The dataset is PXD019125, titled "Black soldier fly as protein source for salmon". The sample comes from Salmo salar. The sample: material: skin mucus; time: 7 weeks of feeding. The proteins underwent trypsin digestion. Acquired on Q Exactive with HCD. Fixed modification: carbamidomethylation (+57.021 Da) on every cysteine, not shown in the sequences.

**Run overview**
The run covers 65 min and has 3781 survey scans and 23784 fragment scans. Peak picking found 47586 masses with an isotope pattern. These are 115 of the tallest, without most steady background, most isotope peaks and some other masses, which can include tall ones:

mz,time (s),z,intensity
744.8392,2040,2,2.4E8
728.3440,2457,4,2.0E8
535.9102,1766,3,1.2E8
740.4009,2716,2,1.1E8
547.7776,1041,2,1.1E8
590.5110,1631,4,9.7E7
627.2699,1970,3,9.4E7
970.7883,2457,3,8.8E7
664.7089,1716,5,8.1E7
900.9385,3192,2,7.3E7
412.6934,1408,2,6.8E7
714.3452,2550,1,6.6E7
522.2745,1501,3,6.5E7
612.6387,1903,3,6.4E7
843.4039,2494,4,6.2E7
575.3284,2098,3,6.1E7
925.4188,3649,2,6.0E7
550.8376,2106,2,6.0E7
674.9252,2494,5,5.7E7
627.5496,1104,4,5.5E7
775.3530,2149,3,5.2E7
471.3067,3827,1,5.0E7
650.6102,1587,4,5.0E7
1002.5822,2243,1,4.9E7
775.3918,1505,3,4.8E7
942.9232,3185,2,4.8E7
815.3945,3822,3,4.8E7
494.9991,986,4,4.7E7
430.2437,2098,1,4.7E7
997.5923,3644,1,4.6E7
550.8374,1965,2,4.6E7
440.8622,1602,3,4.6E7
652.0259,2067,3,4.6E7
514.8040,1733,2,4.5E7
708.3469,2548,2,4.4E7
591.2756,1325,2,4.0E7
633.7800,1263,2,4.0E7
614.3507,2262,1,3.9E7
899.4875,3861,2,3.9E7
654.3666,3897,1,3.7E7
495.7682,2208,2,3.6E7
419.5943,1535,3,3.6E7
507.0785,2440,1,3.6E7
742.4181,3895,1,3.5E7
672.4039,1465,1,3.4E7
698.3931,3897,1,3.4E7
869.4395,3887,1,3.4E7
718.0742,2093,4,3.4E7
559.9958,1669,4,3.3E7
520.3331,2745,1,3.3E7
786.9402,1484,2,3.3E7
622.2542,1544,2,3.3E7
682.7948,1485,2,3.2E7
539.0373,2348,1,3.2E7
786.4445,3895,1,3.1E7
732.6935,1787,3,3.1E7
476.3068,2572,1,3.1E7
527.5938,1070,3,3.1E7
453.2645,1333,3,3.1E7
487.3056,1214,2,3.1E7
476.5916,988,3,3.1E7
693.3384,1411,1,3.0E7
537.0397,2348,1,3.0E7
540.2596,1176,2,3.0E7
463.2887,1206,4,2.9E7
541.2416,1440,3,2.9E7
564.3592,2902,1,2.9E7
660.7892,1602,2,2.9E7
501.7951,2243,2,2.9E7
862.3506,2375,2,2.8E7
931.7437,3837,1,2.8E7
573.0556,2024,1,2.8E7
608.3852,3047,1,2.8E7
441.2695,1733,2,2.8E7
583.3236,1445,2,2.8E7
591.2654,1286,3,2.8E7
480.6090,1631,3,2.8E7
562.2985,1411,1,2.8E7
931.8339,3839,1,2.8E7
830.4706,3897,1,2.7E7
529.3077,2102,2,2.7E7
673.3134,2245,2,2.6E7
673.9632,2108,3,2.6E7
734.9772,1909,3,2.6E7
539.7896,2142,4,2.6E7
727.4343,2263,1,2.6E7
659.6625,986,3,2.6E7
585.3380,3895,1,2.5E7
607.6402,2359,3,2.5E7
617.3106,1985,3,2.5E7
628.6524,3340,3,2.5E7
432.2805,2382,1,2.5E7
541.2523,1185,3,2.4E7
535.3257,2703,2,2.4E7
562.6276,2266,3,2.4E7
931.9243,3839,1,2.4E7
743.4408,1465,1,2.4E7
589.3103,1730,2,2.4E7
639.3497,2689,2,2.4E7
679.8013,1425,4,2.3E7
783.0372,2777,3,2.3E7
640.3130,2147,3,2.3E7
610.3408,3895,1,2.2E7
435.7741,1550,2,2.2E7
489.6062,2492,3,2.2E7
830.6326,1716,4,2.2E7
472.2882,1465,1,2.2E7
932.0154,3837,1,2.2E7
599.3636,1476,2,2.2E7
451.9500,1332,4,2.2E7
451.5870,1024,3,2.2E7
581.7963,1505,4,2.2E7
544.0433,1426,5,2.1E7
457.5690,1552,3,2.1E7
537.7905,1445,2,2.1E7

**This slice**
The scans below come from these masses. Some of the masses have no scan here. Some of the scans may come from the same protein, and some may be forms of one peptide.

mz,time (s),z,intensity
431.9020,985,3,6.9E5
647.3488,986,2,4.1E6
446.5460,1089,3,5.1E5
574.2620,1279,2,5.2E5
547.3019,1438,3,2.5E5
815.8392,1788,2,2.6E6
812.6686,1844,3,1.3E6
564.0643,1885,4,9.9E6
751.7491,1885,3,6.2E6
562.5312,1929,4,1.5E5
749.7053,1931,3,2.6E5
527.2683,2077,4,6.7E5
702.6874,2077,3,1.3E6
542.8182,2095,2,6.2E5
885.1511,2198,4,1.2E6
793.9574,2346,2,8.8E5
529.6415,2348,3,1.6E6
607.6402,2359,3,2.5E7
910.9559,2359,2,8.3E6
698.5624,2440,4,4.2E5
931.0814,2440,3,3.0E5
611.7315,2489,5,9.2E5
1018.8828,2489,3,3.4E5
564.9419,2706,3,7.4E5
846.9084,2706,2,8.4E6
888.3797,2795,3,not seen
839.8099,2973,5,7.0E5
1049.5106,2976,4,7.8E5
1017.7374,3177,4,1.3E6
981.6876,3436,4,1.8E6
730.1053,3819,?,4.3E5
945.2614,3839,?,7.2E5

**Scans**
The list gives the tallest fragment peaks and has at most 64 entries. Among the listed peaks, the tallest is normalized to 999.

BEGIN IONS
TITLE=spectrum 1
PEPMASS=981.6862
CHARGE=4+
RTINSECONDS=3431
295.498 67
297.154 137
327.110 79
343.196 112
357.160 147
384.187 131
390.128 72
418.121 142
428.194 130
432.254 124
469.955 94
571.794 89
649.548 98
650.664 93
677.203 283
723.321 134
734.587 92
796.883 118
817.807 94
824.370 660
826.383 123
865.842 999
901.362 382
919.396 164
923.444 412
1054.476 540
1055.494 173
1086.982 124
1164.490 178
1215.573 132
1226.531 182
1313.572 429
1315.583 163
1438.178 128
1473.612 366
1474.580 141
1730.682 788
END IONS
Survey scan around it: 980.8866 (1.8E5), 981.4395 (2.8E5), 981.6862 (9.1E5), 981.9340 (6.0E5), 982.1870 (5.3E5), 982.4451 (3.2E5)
ID: MPQASFQEMGGMVDKIVATVAPCCSGDMVTCMKER with an M+2 precursor
ID confidence: 90%
From: Albumin 1 (alb1, P21848)
Ion assignments:
865.84 y14^2
1730.68 y14
824.37 y6
1054.48 y8
1313.57 y11
923.44 y7
901.36 y15^2
1473.61 y12
677.20 PCCSGD internal
1226.53 y10
1164.49 b11
919.40 b8
357.16 b3
418.12 PCC internal
297.15 PQA internal
723.32 y5
384.19 PQAS internal
428.19 b4
432.25 y3
343.20 VDK internal

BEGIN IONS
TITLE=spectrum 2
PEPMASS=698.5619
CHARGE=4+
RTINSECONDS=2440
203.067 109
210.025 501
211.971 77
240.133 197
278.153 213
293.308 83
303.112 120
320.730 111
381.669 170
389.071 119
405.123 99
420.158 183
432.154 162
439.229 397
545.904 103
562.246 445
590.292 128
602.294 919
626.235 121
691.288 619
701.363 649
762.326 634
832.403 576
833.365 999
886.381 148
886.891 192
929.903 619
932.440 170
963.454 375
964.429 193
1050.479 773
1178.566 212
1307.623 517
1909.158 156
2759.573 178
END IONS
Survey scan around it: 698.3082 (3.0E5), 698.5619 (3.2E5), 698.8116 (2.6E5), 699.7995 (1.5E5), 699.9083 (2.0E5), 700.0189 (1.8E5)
ID: KMCAAEAAVSDDSFEKSMMVYYTR with an M+1 precursor
ID confidence: 99%
From: Albumin 1 (alb1, P21848)
Ion assignments:
833.37 b8
602.29 y4
1050.48 y8
701.36 y5
762.33 b7
929.90 y15^2
691.29 b6
832.40 y6
1307.62 y10
562.25 b5
439.23 y3
963.45 y7
1178.57 y9
932.44 b9
381.67 b7^2
432.15 CAAE internal
886.38 y14^2
303.11 CAA internal
203.07 SD internal
405.12 SDDS internal

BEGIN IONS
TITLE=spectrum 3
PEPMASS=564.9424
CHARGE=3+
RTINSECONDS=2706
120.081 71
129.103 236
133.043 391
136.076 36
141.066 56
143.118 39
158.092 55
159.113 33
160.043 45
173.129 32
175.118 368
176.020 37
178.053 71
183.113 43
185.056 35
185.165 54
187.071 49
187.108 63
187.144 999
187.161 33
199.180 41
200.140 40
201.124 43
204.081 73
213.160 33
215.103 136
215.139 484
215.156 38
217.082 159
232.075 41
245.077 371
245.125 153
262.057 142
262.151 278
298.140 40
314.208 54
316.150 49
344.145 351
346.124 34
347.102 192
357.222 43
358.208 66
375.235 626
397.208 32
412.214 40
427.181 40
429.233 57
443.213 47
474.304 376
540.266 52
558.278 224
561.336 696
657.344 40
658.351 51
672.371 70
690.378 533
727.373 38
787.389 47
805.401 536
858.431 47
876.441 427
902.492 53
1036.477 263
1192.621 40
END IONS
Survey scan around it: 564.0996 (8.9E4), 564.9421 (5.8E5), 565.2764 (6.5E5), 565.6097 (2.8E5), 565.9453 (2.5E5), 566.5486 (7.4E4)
ID: TLVDEVCADESVLSR
ID confidence: 99%
From: Albumin 1 (alb1, P21848) (or a close relative)
Ion assignments:
187.14 a2
561.34 y5
375.24 y3
805.40 y7
690.38 y6
215.14 b2
876.44 y8
133.04 C(cam) immonium
474.30 y4
245.08 DE internal
175.12 y1
344.15 VDE internal
262.15 y2
1036.48 y9
558.28 b5
347.10 CAD internal
217.08 ES internal
245.13 y2-NH3
215.10 VD internal
204.08 CA-CO internal
672.37 y6-H2O
358.21 y3-NH3
187.11 SV internal
429.23 b4
158.09 y1-NH3
185.17 LV-CO internal
314.21 b3
540.27 b5-H2O
187.07 AD internal
316.15 ESV internal
787.39 y7-H2O
858.43 y8-H2O
443.21 VDEV internal
201.12 LS internal
183.11 LS-H2O internal
357.22 y3-H2O
232.08 CA internal
657.34 b6
298.14 ESV-H2O internal
159.11 SV-CO internal
213.16 LV internal
173.13 LS-CO internal

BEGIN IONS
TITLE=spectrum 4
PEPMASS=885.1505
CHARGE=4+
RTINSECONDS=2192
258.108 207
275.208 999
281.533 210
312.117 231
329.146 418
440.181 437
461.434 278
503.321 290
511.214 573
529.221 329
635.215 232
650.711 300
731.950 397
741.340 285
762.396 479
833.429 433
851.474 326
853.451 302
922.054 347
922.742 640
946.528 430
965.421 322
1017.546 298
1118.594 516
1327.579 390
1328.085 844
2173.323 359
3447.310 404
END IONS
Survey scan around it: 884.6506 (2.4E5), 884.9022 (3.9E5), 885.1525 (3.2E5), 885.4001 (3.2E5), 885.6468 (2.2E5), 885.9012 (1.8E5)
ID: EAEQALLQCCDMEDHAECVKTALAGSDIDKK with an M+2 precursor
ID confidence: 85%
From: Albumin 1 (alb1, P21848) (or a close relative)
Ion assignments:
275.21 y2
511.21 b5-H2O
1118.59 y11
762.40 y7
440.18 b4-H2O
833.43 y8
946.53 y9
329.15 AEQ internal
529.22 b5
965.42 y25^3
853.45 y16^2
1017.55 y10
503.32 y4
312.12 b3-H2O
258.11 EQ internal

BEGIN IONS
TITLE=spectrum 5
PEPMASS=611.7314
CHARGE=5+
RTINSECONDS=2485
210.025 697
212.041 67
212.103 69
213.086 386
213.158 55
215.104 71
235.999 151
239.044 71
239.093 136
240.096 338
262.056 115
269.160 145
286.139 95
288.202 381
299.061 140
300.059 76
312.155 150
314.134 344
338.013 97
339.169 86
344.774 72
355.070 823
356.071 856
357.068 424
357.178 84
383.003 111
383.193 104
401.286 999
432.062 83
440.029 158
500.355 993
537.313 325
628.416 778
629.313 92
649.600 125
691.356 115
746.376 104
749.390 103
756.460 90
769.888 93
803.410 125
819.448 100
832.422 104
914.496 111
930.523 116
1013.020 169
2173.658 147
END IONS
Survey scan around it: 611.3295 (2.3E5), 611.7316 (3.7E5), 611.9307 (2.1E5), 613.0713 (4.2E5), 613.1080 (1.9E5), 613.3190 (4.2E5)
ID: TPDVAMGKLVYEISVRHPESSQQVILR with an M+2 precursor
ID confidence: 90%
From: Albumin 1 (alb1, P21848) (or a close relative)
Ion assignments:
401.29 y3
500.36 y4
628.42 y5
288.20 y2
314.13 b3
312.16 PDV internal
383.19 PDVA internal
286.14 a3

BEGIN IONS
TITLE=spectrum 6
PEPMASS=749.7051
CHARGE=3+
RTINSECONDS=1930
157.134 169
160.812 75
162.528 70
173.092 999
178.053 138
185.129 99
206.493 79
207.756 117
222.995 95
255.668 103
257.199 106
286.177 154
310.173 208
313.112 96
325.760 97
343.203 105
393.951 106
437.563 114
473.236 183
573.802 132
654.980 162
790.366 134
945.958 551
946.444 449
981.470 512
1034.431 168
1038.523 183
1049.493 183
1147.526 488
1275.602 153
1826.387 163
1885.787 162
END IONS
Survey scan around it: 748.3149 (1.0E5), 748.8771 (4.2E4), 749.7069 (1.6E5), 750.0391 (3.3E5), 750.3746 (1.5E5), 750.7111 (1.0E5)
ID: TALAGSDIDKKITDETDYYK
ID confidence: 90%
From: Albumin 1 (alb1, P21848) (or a close relative)
Ion assignments:
173.09 b2
945.96 y16^2
981.47 y17^2
1147.53 y9
310.17 y2
473.24 y3
157.13 AL-CO internal
1034.43 y8
286.18 b3
1275.60 y10
257.20 KK internal
185.13 AL internal

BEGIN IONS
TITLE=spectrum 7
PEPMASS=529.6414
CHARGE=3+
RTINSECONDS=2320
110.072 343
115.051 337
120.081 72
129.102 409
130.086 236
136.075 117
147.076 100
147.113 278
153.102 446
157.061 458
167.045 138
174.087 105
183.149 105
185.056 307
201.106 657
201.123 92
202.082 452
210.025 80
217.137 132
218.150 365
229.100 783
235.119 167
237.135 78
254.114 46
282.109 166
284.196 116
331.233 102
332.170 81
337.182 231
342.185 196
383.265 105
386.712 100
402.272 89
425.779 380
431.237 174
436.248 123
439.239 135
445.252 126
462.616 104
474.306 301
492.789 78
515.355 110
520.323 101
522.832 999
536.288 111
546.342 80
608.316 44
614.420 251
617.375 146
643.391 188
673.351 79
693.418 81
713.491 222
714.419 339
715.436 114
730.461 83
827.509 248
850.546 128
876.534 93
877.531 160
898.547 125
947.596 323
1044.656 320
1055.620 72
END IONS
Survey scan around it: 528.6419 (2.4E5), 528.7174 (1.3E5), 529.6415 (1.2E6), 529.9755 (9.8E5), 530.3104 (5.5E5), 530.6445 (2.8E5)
ID: SNPMLPPHVVLAIAK
ID confidence: 99%
From: Albumin 1 (alb1, P21848) (or a close relative)
Ion assignments:
522.83 y10^2
229.10 PM internal
201.11 PM-CO internal
202.08 b2
129.10 y1-H2O
425.78 y8^2
218.15 y2
110.07 H immonium
947.60 y9
1044.66 y10
185.06 b2-NH3
474.31 y9^2
147.11 y1
614.42 y6
130.09 y1-NH3
713.49 y7
342.19 PML internal
643.39 PPHVVL internal
431.24 PPHV internal
235.12 PH internal
282.11 b3-NH3
617.38 PHVVLA internal
439.24 PMLP internal
850.55 y8
445.25 LPPH internal
284.20 VLA internal
536.29 PMLPP internal
515.36 y5
174.09 a2
383.27 VVLA internal
462.62 y13^3
331.23 y3
201.12 y2-NH3
402.27 y4
332.17 PPH internal
693.42 y13^2
546.34 PHVVL internal
673.35 PMLPPH internal
237.14 HV internal

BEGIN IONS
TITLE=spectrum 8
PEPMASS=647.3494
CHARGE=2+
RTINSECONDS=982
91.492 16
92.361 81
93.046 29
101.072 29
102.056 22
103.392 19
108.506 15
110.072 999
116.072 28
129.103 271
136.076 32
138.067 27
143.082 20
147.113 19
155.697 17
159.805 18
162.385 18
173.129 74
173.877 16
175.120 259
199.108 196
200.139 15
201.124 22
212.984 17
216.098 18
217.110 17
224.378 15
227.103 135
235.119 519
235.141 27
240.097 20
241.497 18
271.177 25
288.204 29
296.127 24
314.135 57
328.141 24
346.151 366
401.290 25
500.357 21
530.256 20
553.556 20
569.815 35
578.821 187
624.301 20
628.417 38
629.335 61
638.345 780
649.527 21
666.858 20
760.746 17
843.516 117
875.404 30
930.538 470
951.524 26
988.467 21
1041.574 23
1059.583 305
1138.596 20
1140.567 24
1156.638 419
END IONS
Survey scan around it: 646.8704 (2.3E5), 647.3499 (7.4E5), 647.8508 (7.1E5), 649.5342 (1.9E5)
ID: HPESSQQVILR
ID confidence: 99%
From: Albumin 1 (alb1, P21848) (or a close relative)
Ion assignments:
110.07 H immonium
638.35 precursor-H2O^2
235.12 b2
930.54 y8
1156.64 y10
346.15 b3-H2O
1059.58 y9
175.12 y1
199.11 PE-CO internal
578.82 y10^2
227.10 PE internal
843.52 y7
314.14 PES internal
628.42 y5
569.82 y10-H2O^2
875.40 b8-H2O
288.20 y2
101.07 Q immonium
401.29 y3
271.18 y2-NH3
296.13 PES-H2O internal
1041.57 y9-H2O
102.06 E immonium
500.36 y4
216.10 SQ internal
217.11 b2-H2O

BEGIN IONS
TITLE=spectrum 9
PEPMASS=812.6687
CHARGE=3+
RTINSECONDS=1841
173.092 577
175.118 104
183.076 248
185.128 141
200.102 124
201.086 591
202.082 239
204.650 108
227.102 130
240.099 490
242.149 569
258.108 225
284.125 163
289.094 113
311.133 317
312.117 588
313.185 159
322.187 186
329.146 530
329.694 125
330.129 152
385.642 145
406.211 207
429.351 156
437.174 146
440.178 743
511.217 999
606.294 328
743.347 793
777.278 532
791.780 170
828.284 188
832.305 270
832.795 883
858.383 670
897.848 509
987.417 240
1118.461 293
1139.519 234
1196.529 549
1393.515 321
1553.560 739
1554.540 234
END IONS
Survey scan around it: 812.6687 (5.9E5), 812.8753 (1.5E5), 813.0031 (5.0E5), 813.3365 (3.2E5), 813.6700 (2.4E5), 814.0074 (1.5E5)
ID: EAEQALLQCCDMEDHAECVK
ID confidence: 99%
From: Albumin 1 (alb1, P21848) (or a close relative)
Ion assignments:
511.22 b5-H2O
832.80 y13-NH3^2
743.35 y6
440.18 b4-H2O
1553.56 y12
858.38 y7
201.09 b2
312.12 b3-H2O
173.09 a2
242.15 LQ internal
777.28 y12^2
329.15 AEQ internal
897.85 y14^2
240.10 EQ-H2O internal
606.29 y5
1393.52 y11
311.13 AEQ-H2O internal
1118.46 y9
832.31 y13-H2O^2
183.08 b2-H2O
987.42 y8
258.11 EQ internal
406.21 y3
313.19 QAL internal
330.13 b3
185.13 AL internal
200.10 QA internal
289.09 QC internal

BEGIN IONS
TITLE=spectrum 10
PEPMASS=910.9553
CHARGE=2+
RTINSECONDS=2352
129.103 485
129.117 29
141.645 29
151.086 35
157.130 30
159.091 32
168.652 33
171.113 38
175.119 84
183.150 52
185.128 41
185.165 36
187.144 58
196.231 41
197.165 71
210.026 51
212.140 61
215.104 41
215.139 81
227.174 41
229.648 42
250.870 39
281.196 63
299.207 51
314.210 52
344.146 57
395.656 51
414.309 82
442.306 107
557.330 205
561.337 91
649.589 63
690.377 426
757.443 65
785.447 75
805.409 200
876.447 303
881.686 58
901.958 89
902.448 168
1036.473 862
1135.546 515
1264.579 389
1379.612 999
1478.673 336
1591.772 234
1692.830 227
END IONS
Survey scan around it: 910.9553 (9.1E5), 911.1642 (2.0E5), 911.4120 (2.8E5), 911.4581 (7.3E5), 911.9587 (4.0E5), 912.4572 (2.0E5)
Against scan 3, this peptide measures about 128.09 Da heavier. The peaks in common include scan 3's y1, y5, y6, y7, y8 and y9. Moved by the same mass: that scan's b3 to 442.31 (b4 here), b4 to 557.33 (b5 here), b6 to 785.45 (b7 here).
ID: KTLVDEVCADESVLSR
ID confidence: 99%
From: Albumin 1 (alb1, P21848) (or a close relative)
Ion assignments:
1379.61 y12
1036.47 y9
1135.55 y10
690.38 y6
1264.58 y11
1478.67 y13
876.45 y8
1591.77 y14
1692.83 y15
557.33 b5
805.41 y7
902.45 precursor-NH3^2
442.31 b4
561.34 y5
901.96 precursor-H2O^2
175.12 y1
414.31 a4
215.14 TL internal
785.45 b7
757.44 a7
212.14 b2-H2O
187.14 TL-CO internal
344.15 VDE internal
314.21 TLV internal
215.10 VD internal

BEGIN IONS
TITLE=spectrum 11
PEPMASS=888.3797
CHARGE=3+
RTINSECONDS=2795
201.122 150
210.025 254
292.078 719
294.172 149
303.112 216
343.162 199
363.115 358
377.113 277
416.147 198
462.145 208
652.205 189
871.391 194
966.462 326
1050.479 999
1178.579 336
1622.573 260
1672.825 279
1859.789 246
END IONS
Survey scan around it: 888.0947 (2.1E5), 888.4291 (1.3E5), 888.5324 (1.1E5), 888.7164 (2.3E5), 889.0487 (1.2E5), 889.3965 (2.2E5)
ID: MCAAEAAVSDDSFEKSMMVYYTR with an M+1 precursor
ID confidence: 60%
From: Albumin 1 (alb1, P21848), if the peptide is right
Ion assignments:
1050.48 y8
292.08 b2
363.12 b3
1178.58 y9
303.11 CAA internal
343.16 AAEA internal
416.15 b4-H2O

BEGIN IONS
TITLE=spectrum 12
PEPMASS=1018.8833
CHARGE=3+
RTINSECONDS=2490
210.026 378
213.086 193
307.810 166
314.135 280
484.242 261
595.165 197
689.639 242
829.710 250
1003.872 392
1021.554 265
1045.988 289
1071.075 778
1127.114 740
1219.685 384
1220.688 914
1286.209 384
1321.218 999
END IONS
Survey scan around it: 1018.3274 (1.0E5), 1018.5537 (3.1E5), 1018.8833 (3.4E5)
ID: TPDVAMGKLVYEISVRHPESSQQVILR with an M+2 precursor
ID confidence: 55%
From: Albumin 1 (alb1, P21848) (or a close relative), if the peptide is right
Ion assignments:
1127.11 y19^2
1219.69 y21^2
314.14 b3
484.24 b5

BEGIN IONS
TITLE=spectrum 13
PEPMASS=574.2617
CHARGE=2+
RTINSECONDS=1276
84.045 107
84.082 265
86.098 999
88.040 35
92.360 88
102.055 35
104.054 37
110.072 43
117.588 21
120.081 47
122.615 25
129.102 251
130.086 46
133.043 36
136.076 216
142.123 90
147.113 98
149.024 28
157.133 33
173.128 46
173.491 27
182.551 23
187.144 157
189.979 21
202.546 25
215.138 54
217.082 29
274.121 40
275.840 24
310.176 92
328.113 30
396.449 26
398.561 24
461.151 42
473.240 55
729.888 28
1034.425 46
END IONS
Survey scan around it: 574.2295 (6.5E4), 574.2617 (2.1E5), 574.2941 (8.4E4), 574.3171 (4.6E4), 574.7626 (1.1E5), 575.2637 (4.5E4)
Compared with scan 6, this peptide measures about 1099.58 Da lighter. Shared peaks include that scan's y2, y3 and y8.
ID: ITDETDYYK
ID confidence: 99%
From: Albumin 1 (alb1, P21848) (or a close relative)
Ion assignments:
86.10 L/I immonium
84.08 K-NH3 immonium
129.10 y1-H2O
136.08 Y immonium
187.14 a2
84.05 E-H2O immonium
147.11 y1
310.18 y2
473.24 y3
215.14 b2
130.09 y1-NH3
1034.43 y8
461.15 DETD internal
88.04 D immonium
102.06 E immonium
217.08 TD internal

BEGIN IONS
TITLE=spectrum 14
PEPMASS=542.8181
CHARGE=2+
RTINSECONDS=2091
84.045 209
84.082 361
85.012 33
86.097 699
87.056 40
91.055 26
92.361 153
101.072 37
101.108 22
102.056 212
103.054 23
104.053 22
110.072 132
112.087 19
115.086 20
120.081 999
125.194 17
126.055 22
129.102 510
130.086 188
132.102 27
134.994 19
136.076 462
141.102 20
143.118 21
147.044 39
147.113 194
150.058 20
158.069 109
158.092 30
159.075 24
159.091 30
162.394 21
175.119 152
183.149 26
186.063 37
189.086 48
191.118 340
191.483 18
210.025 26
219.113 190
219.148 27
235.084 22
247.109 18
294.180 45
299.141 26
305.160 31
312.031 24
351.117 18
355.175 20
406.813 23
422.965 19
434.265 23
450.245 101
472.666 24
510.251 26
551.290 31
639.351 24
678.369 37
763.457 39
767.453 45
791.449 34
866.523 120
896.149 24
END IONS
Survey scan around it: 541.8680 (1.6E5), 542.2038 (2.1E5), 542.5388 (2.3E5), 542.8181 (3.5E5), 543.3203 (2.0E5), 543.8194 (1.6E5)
ID: AFVGRFIFK
ID confidence: 98%
From: Albumin 1 (alb1, P21848) (or a close relative)
Ion assignments:
120.08 F immonium
86.10 L/I immonium
129.10 y1-H2O
84.08 K-NH3 immonium
191.12 a2
147.11 y1
219.11 b2
130.09 y1-NH3
866.52 y7
294.18 y2
767.45 y6
763.46 a7
678.37 b6
791.45 b7
101.11 K immonium
112.09 R-NH3 immonium

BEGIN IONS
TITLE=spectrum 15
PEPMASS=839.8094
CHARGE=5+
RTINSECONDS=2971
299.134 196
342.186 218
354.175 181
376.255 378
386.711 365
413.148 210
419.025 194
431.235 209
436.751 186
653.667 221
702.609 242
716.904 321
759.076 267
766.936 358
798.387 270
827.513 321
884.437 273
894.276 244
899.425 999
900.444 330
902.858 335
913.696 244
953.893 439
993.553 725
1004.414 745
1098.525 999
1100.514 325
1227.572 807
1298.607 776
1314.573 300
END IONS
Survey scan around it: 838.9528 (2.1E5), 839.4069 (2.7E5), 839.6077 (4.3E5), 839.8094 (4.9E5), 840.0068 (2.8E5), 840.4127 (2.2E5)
ID: SNPMLPPHVVLAIAKGYGEVLTTCCGEAEAQTCFDTKK with an M+2 precursor
ID confidence: 55%
From: Albumin 1 (alb1, P21848) (or a close relative), if the peptide is right
Ion assignments:
899.43 y7
1098.53 y9
1227.57 y10
1298.61 y11
376.26 y3
902.86 y15^2
798.39 y6
342.19 PML internal
413.15 b4-NH3
299.13 b3

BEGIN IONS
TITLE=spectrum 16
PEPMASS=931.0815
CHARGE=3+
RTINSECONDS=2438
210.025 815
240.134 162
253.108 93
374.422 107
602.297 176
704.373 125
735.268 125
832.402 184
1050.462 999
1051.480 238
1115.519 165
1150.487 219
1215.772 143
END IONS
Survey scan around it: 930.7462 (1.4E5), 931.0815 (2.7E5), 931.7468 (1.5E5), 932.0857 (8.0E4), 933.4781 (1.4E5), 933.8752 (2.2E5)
ID: KMCAAEAAVSDDSFEKSMMVYYTR with an M+1 precursor
ID confidence: 60%
From: Albumin 1 (alb1, P21848), if the peptide is right
Ion assignments:
1050.46 y8
832.40 y6
602.30 y4

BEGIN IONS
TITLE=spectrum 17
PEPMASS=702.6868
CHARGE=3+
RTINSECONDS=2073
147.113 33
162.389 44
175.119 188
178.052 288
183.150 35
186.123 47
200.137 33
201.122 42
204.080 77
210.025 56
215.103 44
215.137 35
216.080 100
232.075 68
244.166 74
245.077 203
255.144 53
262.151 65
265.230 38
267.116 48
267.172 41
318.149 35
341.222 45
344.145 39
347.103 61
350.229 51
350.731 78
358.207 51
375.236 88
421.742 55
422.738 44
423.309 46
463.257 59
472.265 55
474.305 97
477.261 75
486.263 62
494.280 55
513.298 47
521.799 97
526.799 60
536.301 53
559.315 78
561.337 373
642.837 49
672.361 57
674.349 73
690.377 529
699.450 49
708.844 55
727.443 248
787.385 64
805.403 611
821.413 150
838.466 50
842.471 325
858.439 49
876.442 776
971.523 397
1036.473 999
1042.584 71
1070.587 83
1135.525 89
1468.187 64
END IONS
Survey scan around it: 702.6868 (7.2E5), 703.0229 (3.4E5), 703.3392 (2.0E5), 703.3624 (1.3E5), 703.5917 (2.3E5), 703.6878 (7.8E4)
Against scan 10, this peptide measures about 285.14 Da heavier. Recurring here: scan 10's y1, y5, y6, y7, y8, y9 and y10. Moved by the same mass: that scan's b4 to 727.44 (b6 here), b5 to 842.47 (b7 here), b7 to 1070.59 (b9 here).
ID: ERKTLVDEVCADESVLSR
ID confidence: 99%
From: Albumin 1 (alb1, P21848) (or a close relative)
Ion assignments:
1036.47 y9
876.44 y8
805.40 y7
690.38 y6
971.52 b8
561.34 y5
842.47 b7
727.44 b6
245.08 DE internal
175.12 y1
474.31 y4
1135.53 y10
375.24 y3
1070.59 b9
204.08 CA-CO internal
477.26 b8-H2O^2
1042.58 a9
232.08 CA internal
262.15 y2
787.39 y7-H2O
486.26 b8^2
347.10 CAD internal
526.80 b9-H2O^2
672.36 y6-H2O
708.84 b12^2
421.74 b7^2
358.21 y3-NH3
699.45 a6
858.44 y8-H2O
215.10 VD internal
201.12 LS internal
344.15 VDE internal
215.14 TL internal

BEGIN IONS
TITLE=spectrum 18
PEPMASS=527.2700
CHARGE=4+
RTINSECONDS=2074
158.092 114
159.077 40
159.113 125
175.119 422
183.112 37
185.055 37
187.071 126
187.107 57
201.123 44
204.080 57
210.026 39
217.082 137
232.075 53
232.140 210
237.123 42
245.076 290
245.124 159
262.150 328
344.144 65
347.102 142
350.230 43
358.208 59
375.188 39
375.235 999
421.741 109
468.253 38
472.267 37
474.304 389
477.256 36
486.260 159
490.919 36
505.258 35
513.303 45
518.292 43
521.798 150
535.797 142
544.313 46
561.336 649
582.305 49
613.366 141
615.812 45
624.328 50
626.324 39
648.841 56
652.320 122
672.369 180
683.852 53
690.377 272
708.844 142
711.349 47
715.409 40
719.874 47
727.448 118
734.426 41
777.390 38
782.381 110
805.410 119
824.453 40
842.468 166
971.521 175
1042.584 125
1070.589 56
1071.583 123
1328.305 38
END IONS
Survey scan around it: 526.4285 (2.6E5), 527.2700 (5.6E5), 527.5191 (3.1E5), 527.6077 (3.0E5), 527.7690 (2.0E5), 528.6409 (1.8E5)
The same neutral mass as scan 17, in a different charge state and at about the same time. The peaks in common include that scan's b12^2, y1, y2, y3, y4, y5, y6 and y7.
ID: ERKTLVDEVCADESVLSR
ID confidence: 99%
From: Albumin 1 (alb1, P21848) (or a close relative)
Ion assignments:
375.24 y3
561.34 y5
175.12 y1
474.30 y4
262.15 y2
245.08 DE internal
690.38 y6
672.37 y6-H2O
971.52 b8
842.47 b7
245.12 y2-NH3
486.26 b8^2
347.10 CAD internal
535.80 b9^2
708.84 b12^2
217.08 ES internal
187.07 AD internal
159.11 SV-CO internal
1042.58 a9
805.41 y7
727.45 b6
158.09 y1-NH3
421.74 b7^2
344.14 VDE internal
358.21 y3-NH3
204.08 CA-CO internal
187.11 SV internal
1070.59 b9
232.08 CA internal
544.31 y5-NH3
615.81 b10^2
201.12 LS internal
159.08 AD-CO internal
183.11 LS-H2O internal
477.26 b8-H2O^2

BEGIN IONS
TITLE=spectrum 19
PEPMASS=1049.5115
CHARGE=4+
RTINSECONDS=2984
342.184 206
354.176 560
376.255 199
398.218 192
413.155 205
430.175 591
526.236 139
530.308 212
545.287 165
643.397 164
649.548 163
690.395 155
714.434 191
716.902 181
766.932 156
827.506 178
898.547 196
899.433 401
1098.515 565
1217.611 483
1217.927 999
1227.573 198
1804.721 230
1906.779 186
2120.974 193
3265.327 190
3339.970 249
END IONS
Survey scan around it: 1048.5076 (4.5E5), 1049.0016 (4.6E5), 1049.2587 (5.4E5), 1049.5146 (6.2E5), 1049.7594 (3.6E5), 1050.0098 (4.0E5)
ID: SNPMLPPHVVLAIAKGYGEVLTTCCGEAEAQTCFDTKK with an M+2 precursor
ID confidence: 60%
From: Albumin 1 (alb1, P21848) (or a close relative), if the peptide is right
Ion assignments:
430.18 b4
1098.52 y9
1217.61 y33^3
899.43 y7
1804.72 y15
530.31 PPHVV internal
342.18 PML internal
413.16 b4-NH3
376.26 y3
1227.57 y10
643.40 PPHVVL internal
526.24 b5-NH3

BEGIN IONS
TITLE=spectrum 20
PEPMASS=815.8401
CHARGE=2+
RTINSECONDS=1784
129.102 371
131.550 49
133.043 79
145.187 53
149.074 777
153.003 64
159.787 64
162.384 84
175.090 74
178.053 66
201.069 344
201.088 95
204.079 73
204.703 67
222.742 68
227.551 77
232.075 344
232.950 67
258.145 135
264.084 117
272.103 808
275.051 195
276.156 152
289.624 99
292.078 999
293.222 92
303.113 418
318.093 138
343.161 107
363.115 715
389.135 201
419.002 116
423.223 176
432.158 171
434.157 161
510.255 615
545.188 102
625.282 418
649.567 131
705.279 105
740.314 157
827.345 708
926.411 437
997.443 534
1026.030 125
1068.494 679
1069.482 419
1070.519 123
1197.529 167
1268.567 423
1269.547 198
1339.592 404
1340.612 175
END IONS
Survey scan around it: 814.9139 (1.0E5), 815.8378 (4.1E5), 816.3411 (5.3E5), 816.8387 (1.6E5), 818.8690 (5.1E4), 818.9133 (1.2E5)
ID: MCAAEAAVSDDSFEK
ID confidence: 99%
From: Albumin 1 (alb1, P21848)
Ion assignments:
292.08 b2
363.12 b3
827.35 y7
1068.49 y10
510.26 y4
997.44 y9
926.41 y8
1268.57 y12
625.28 y5
303.11 CAA internal
1339.59 y13
129.10 y1-H2O
232.08 CA internal
423.22 y3
432.16 CAAE internal
1197.53 y11
434.16 b4
740.31 y6
276.16 y2
318.09 SDD internal
258.15 y2-H2O
264.08 a2
343.16 AAEA internal
705.28 b7
545.19 b5-H2O
201.09 AE internal
133.04 C(cam) immonium
204.08 CA-CO internal

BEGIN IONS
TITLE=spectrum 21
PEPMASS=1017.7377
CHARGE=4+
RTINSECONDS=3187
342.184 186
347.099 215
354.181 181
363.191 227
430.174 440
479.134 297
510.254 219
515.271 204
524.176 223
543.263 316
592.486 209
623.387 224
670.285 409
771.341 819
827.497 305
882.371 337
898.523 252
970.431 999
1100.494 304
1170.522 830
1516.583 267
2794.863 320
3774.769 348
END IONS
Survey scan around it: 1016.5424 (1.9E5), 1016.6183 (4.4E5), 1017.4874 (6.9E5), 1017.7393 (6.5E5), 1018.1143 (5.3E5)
ID: SNPMLPPHVVLAIAKGYGEVLTTCCGEAEAQTCFDTK with an M+3 precursor
ID confidence: 90%
From: Albumin 1 (alb1, P21848) (or a close relative)
Ion assignments:
970.43 y8
1170.52 y10
771.34 y6
430.17 b4
670.29 y5
882.37 y7-NH3
543.26 b5
1516.58 y13
363.19 y3
510.25 y4
342.18 PML internal

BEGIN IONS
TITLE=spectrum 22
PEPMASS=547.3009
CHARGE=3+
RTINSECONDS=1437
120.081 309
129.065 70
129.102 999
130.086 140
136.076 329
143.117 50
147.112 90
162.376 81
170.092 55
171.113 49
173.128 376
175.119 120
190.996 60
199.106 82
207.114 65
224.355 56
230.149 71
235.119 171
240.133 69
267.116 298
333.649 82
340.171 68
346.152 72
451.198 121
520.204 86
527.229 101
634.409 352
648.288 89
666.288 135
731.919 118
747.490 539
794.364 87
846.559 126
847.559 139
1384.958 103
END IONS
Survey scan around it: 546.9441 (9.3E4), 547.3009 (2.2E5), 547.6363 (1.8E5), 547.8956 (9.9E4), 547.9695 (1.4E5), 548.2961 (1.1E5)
Against scan 8, the neutral mass is about 346.20 Da heavier. Recurring here: that scan's b2. Moved by the same mass: scan 8's y2 to 634.41 (y5 here), y3 to 747.49 (y6 here), y4 to 846.56 (y7 here).
ID: HPESSQQVILRFAK
ID confidence: 99%
From: Albumin 1 (alb1, P21848) (or a close relative)
Ion assignments:
129.10 y1-H2O
747.49 y6
634.41 y5
120.08 F immonium
235.12 b2
130.09 y1-NH3
666.29 b6
846.56 y7
451.20 b4
147.11 y1
333.65 b6^2
346.15 b3-H2O

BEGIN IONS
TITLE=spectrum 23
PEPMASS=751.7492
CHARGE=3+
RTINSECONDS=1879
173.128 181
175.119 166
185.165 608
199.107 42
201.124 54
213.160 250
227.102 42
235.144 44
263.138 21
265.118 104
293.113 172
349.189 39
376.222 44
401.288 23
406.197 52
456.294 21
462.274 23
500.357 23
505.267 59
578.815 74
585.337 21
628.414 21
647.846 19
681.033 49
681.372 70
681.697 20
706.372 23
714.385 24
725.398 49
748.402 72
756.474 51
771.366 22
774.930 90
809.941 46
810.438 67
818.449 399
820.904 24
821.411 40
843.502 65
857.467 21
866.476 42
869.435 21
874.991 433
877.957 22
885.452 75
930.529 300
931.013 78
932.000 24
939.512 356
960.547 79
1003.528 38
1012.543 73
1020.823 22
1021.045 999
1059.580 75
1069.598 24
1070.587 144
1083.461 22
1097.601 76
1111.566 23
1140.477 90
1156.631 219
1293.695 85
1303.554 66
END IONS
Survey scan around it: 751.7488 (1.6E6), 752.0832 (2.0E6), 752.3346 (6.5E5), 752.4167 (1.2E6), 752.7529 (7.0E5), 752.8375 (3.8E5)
Compared with scan 8, the neutral mass is about 959.54 Da heavier. Recurring here: that scan's y3, y4, y5, y7, y8, y9, y10 and y10^2.
ID: LVYEISVRHPESSQQVILR
ID confidence: 99%
From: Albumin 1 (alb1, P21848) (or a close relative)
Ion assignments:
1021.05 y17^2
185.17 a2
874.99 y15^2
818.45 y14^2
939.51 y16^2
930.53 y8
213.16 b2
1156.63 y10
293.11 YE internal
175.12 y1
1070.59 y18^2
265.12 YE-CO internal
774.93 y13^2
1293.70 y11
960.55 b8
1097.60 b9
1059.58 y9
578.82 y10^2
1012.54 y17-NH3^2
681.37 y17^3 M+1
810.44 y14-NH3^2 M+1
843.50 y7
505.27 b4
406.20 YEI internal
756.47 y6
725.40 y12^2
681.03 y17^3
809.94 y14-NH3^2
235.14 VY-CO internal
376.22 b3
199.11 PE-CO internal
866.48 y15-NH3^2
227.10 PE internal
500.36 y4
401.29 y3
456.29 ISVR internal
263.14 VY internal
628.41 y5
Likely interfering peptide: TVYGGGCSEMLMAK/2 at m/z 752.34, with b2 201.12, y3 349.19, y4 462.27, y10 1083.46, y11 1140.48, y12 1303.55

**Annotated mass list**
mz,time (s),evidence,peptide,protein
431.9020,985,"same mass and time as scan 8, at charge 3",HPESSQQVILR,alb1 (or a close relative)
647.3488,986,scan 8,HPESSQQVILR,alb1 (or a close relative)
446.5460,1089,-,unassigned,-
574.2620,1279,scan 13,ITDETDYYK,alb1 (or a close relative)
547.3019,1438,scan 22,HPESSQQVILRFAK,alb1 (or a close relative)
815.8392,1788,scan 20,MCAAEAAVSDDSFEK,alb1
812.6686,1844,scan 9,EAEQALLQCCDMEDHAECVK,alb1 (or a close relative)
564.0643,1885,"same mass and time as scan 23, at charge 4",LVYEISVRHPESSQQVILR,alb1 (or a close relative)
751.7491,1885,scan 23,LVYEISVRHPESSQQVILR,alb1 (or a close relative)
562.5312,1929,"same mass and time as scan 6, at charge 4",TALAGSDIDKKITDETDYYK,alb1 (or a close relative)
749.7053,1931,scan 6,TALAGSDIDKKITDETDYYK,alb1 (or a close relative)
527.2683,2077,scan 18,ERKTLVDEVCADESVLSR,alb1 (or a close relative)
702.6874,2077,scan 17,ERKTLVDEVCADESVLSR,alb1 (or a close relative)
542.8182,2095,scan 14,AFVGRFIFK,alb1 (or a close relative)
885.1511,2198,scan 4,EAEQALLQCCDMEDHAECVKTALAGSDIDKK with an M+2 precursor,alb1 (or a close relative)
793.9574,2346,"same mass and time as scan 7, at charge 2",SNPMLPPHVVLAIAK,alb1 (or a close relative)
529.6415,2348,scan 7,SNPMLPPHVVLAIAK,alb1 (or a close relative)
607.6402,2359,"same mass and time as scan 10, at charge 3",KTLVDEVCADESVLSR,alb1 (or a close relative)
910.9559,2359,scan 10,KTLVDEVCADESVLSR,alb1 (or a close relative)
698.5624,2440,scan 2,KMCAAEAAVSDDSFEKSMMVYYTR with an M+1 precursor,alb1
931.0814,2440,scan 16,KMCAAEAAVSDDSFEKSMMVYYTR with an M+1 precursor (uncertain),"alb1, if the peptide is right"
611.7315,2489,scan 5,TPDVAMGKLVYEISVRHPESSQQVILR with an M+2 precursor,alb1 (or a close relative)
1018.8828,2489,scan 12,TPDVAMGKLVYEISVRHPESSQQVILR with an M+2 precursor (uncertain),"alb1 (or a close relative), if the peptide is right"
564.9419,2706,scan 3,TLVDEVCADESVLSR,alb1 (or a close relative)
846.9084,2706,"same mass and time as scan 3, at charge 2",TLVDEVCADESVLSR,alb1 (or a close relative)
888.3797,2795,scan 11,MCAAEAAVSDDSFEKSMMVYYTR with an M+1 precursor (uncertain),"alb1, if the peptide is right"
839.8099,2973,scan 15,SNPMLPPHVVLAIAKGYGEVLTTCCGEAEAQTCFDTKK with an M+2 precursor (uncertain),"alb1 (or a close relative), if the peptide is right"
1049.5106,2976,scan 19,SNPMLPPHVVLAIAKGYGEVLTTCCGEAEAQTCFDTKK with an M+2 precursor (uncertain),"alb1 (or a close relative), if the peptide is right"
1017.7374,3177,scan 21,SNPMLPPHVVLAIAKGYGEVLTTCCGEAEAQTCFDTK with an M+3 precursor,alb1 (or a close relative)
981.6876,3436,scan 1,MPQASFQEMGGMVDKIVATVAPCCSGDMVTCMKER with an M+2 precursor,alb1
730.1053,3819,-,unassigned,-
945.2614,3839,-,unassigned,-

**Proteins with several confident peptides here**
- Scans 1, 2, 3, 4, 5, 6, 7, 8, 9, 10, 13, 14, 17, 18, 20, 21, 22 and 23: 17 peptides of Albumin 1 (alb1, P21848). These scans cover residues 151-159, 163-199, 241-291 and 342-435 of its 608 residues. 14 of the peptides could also come from a close relative. Scans 11, 12, 15, 16 and 19 may belong here too.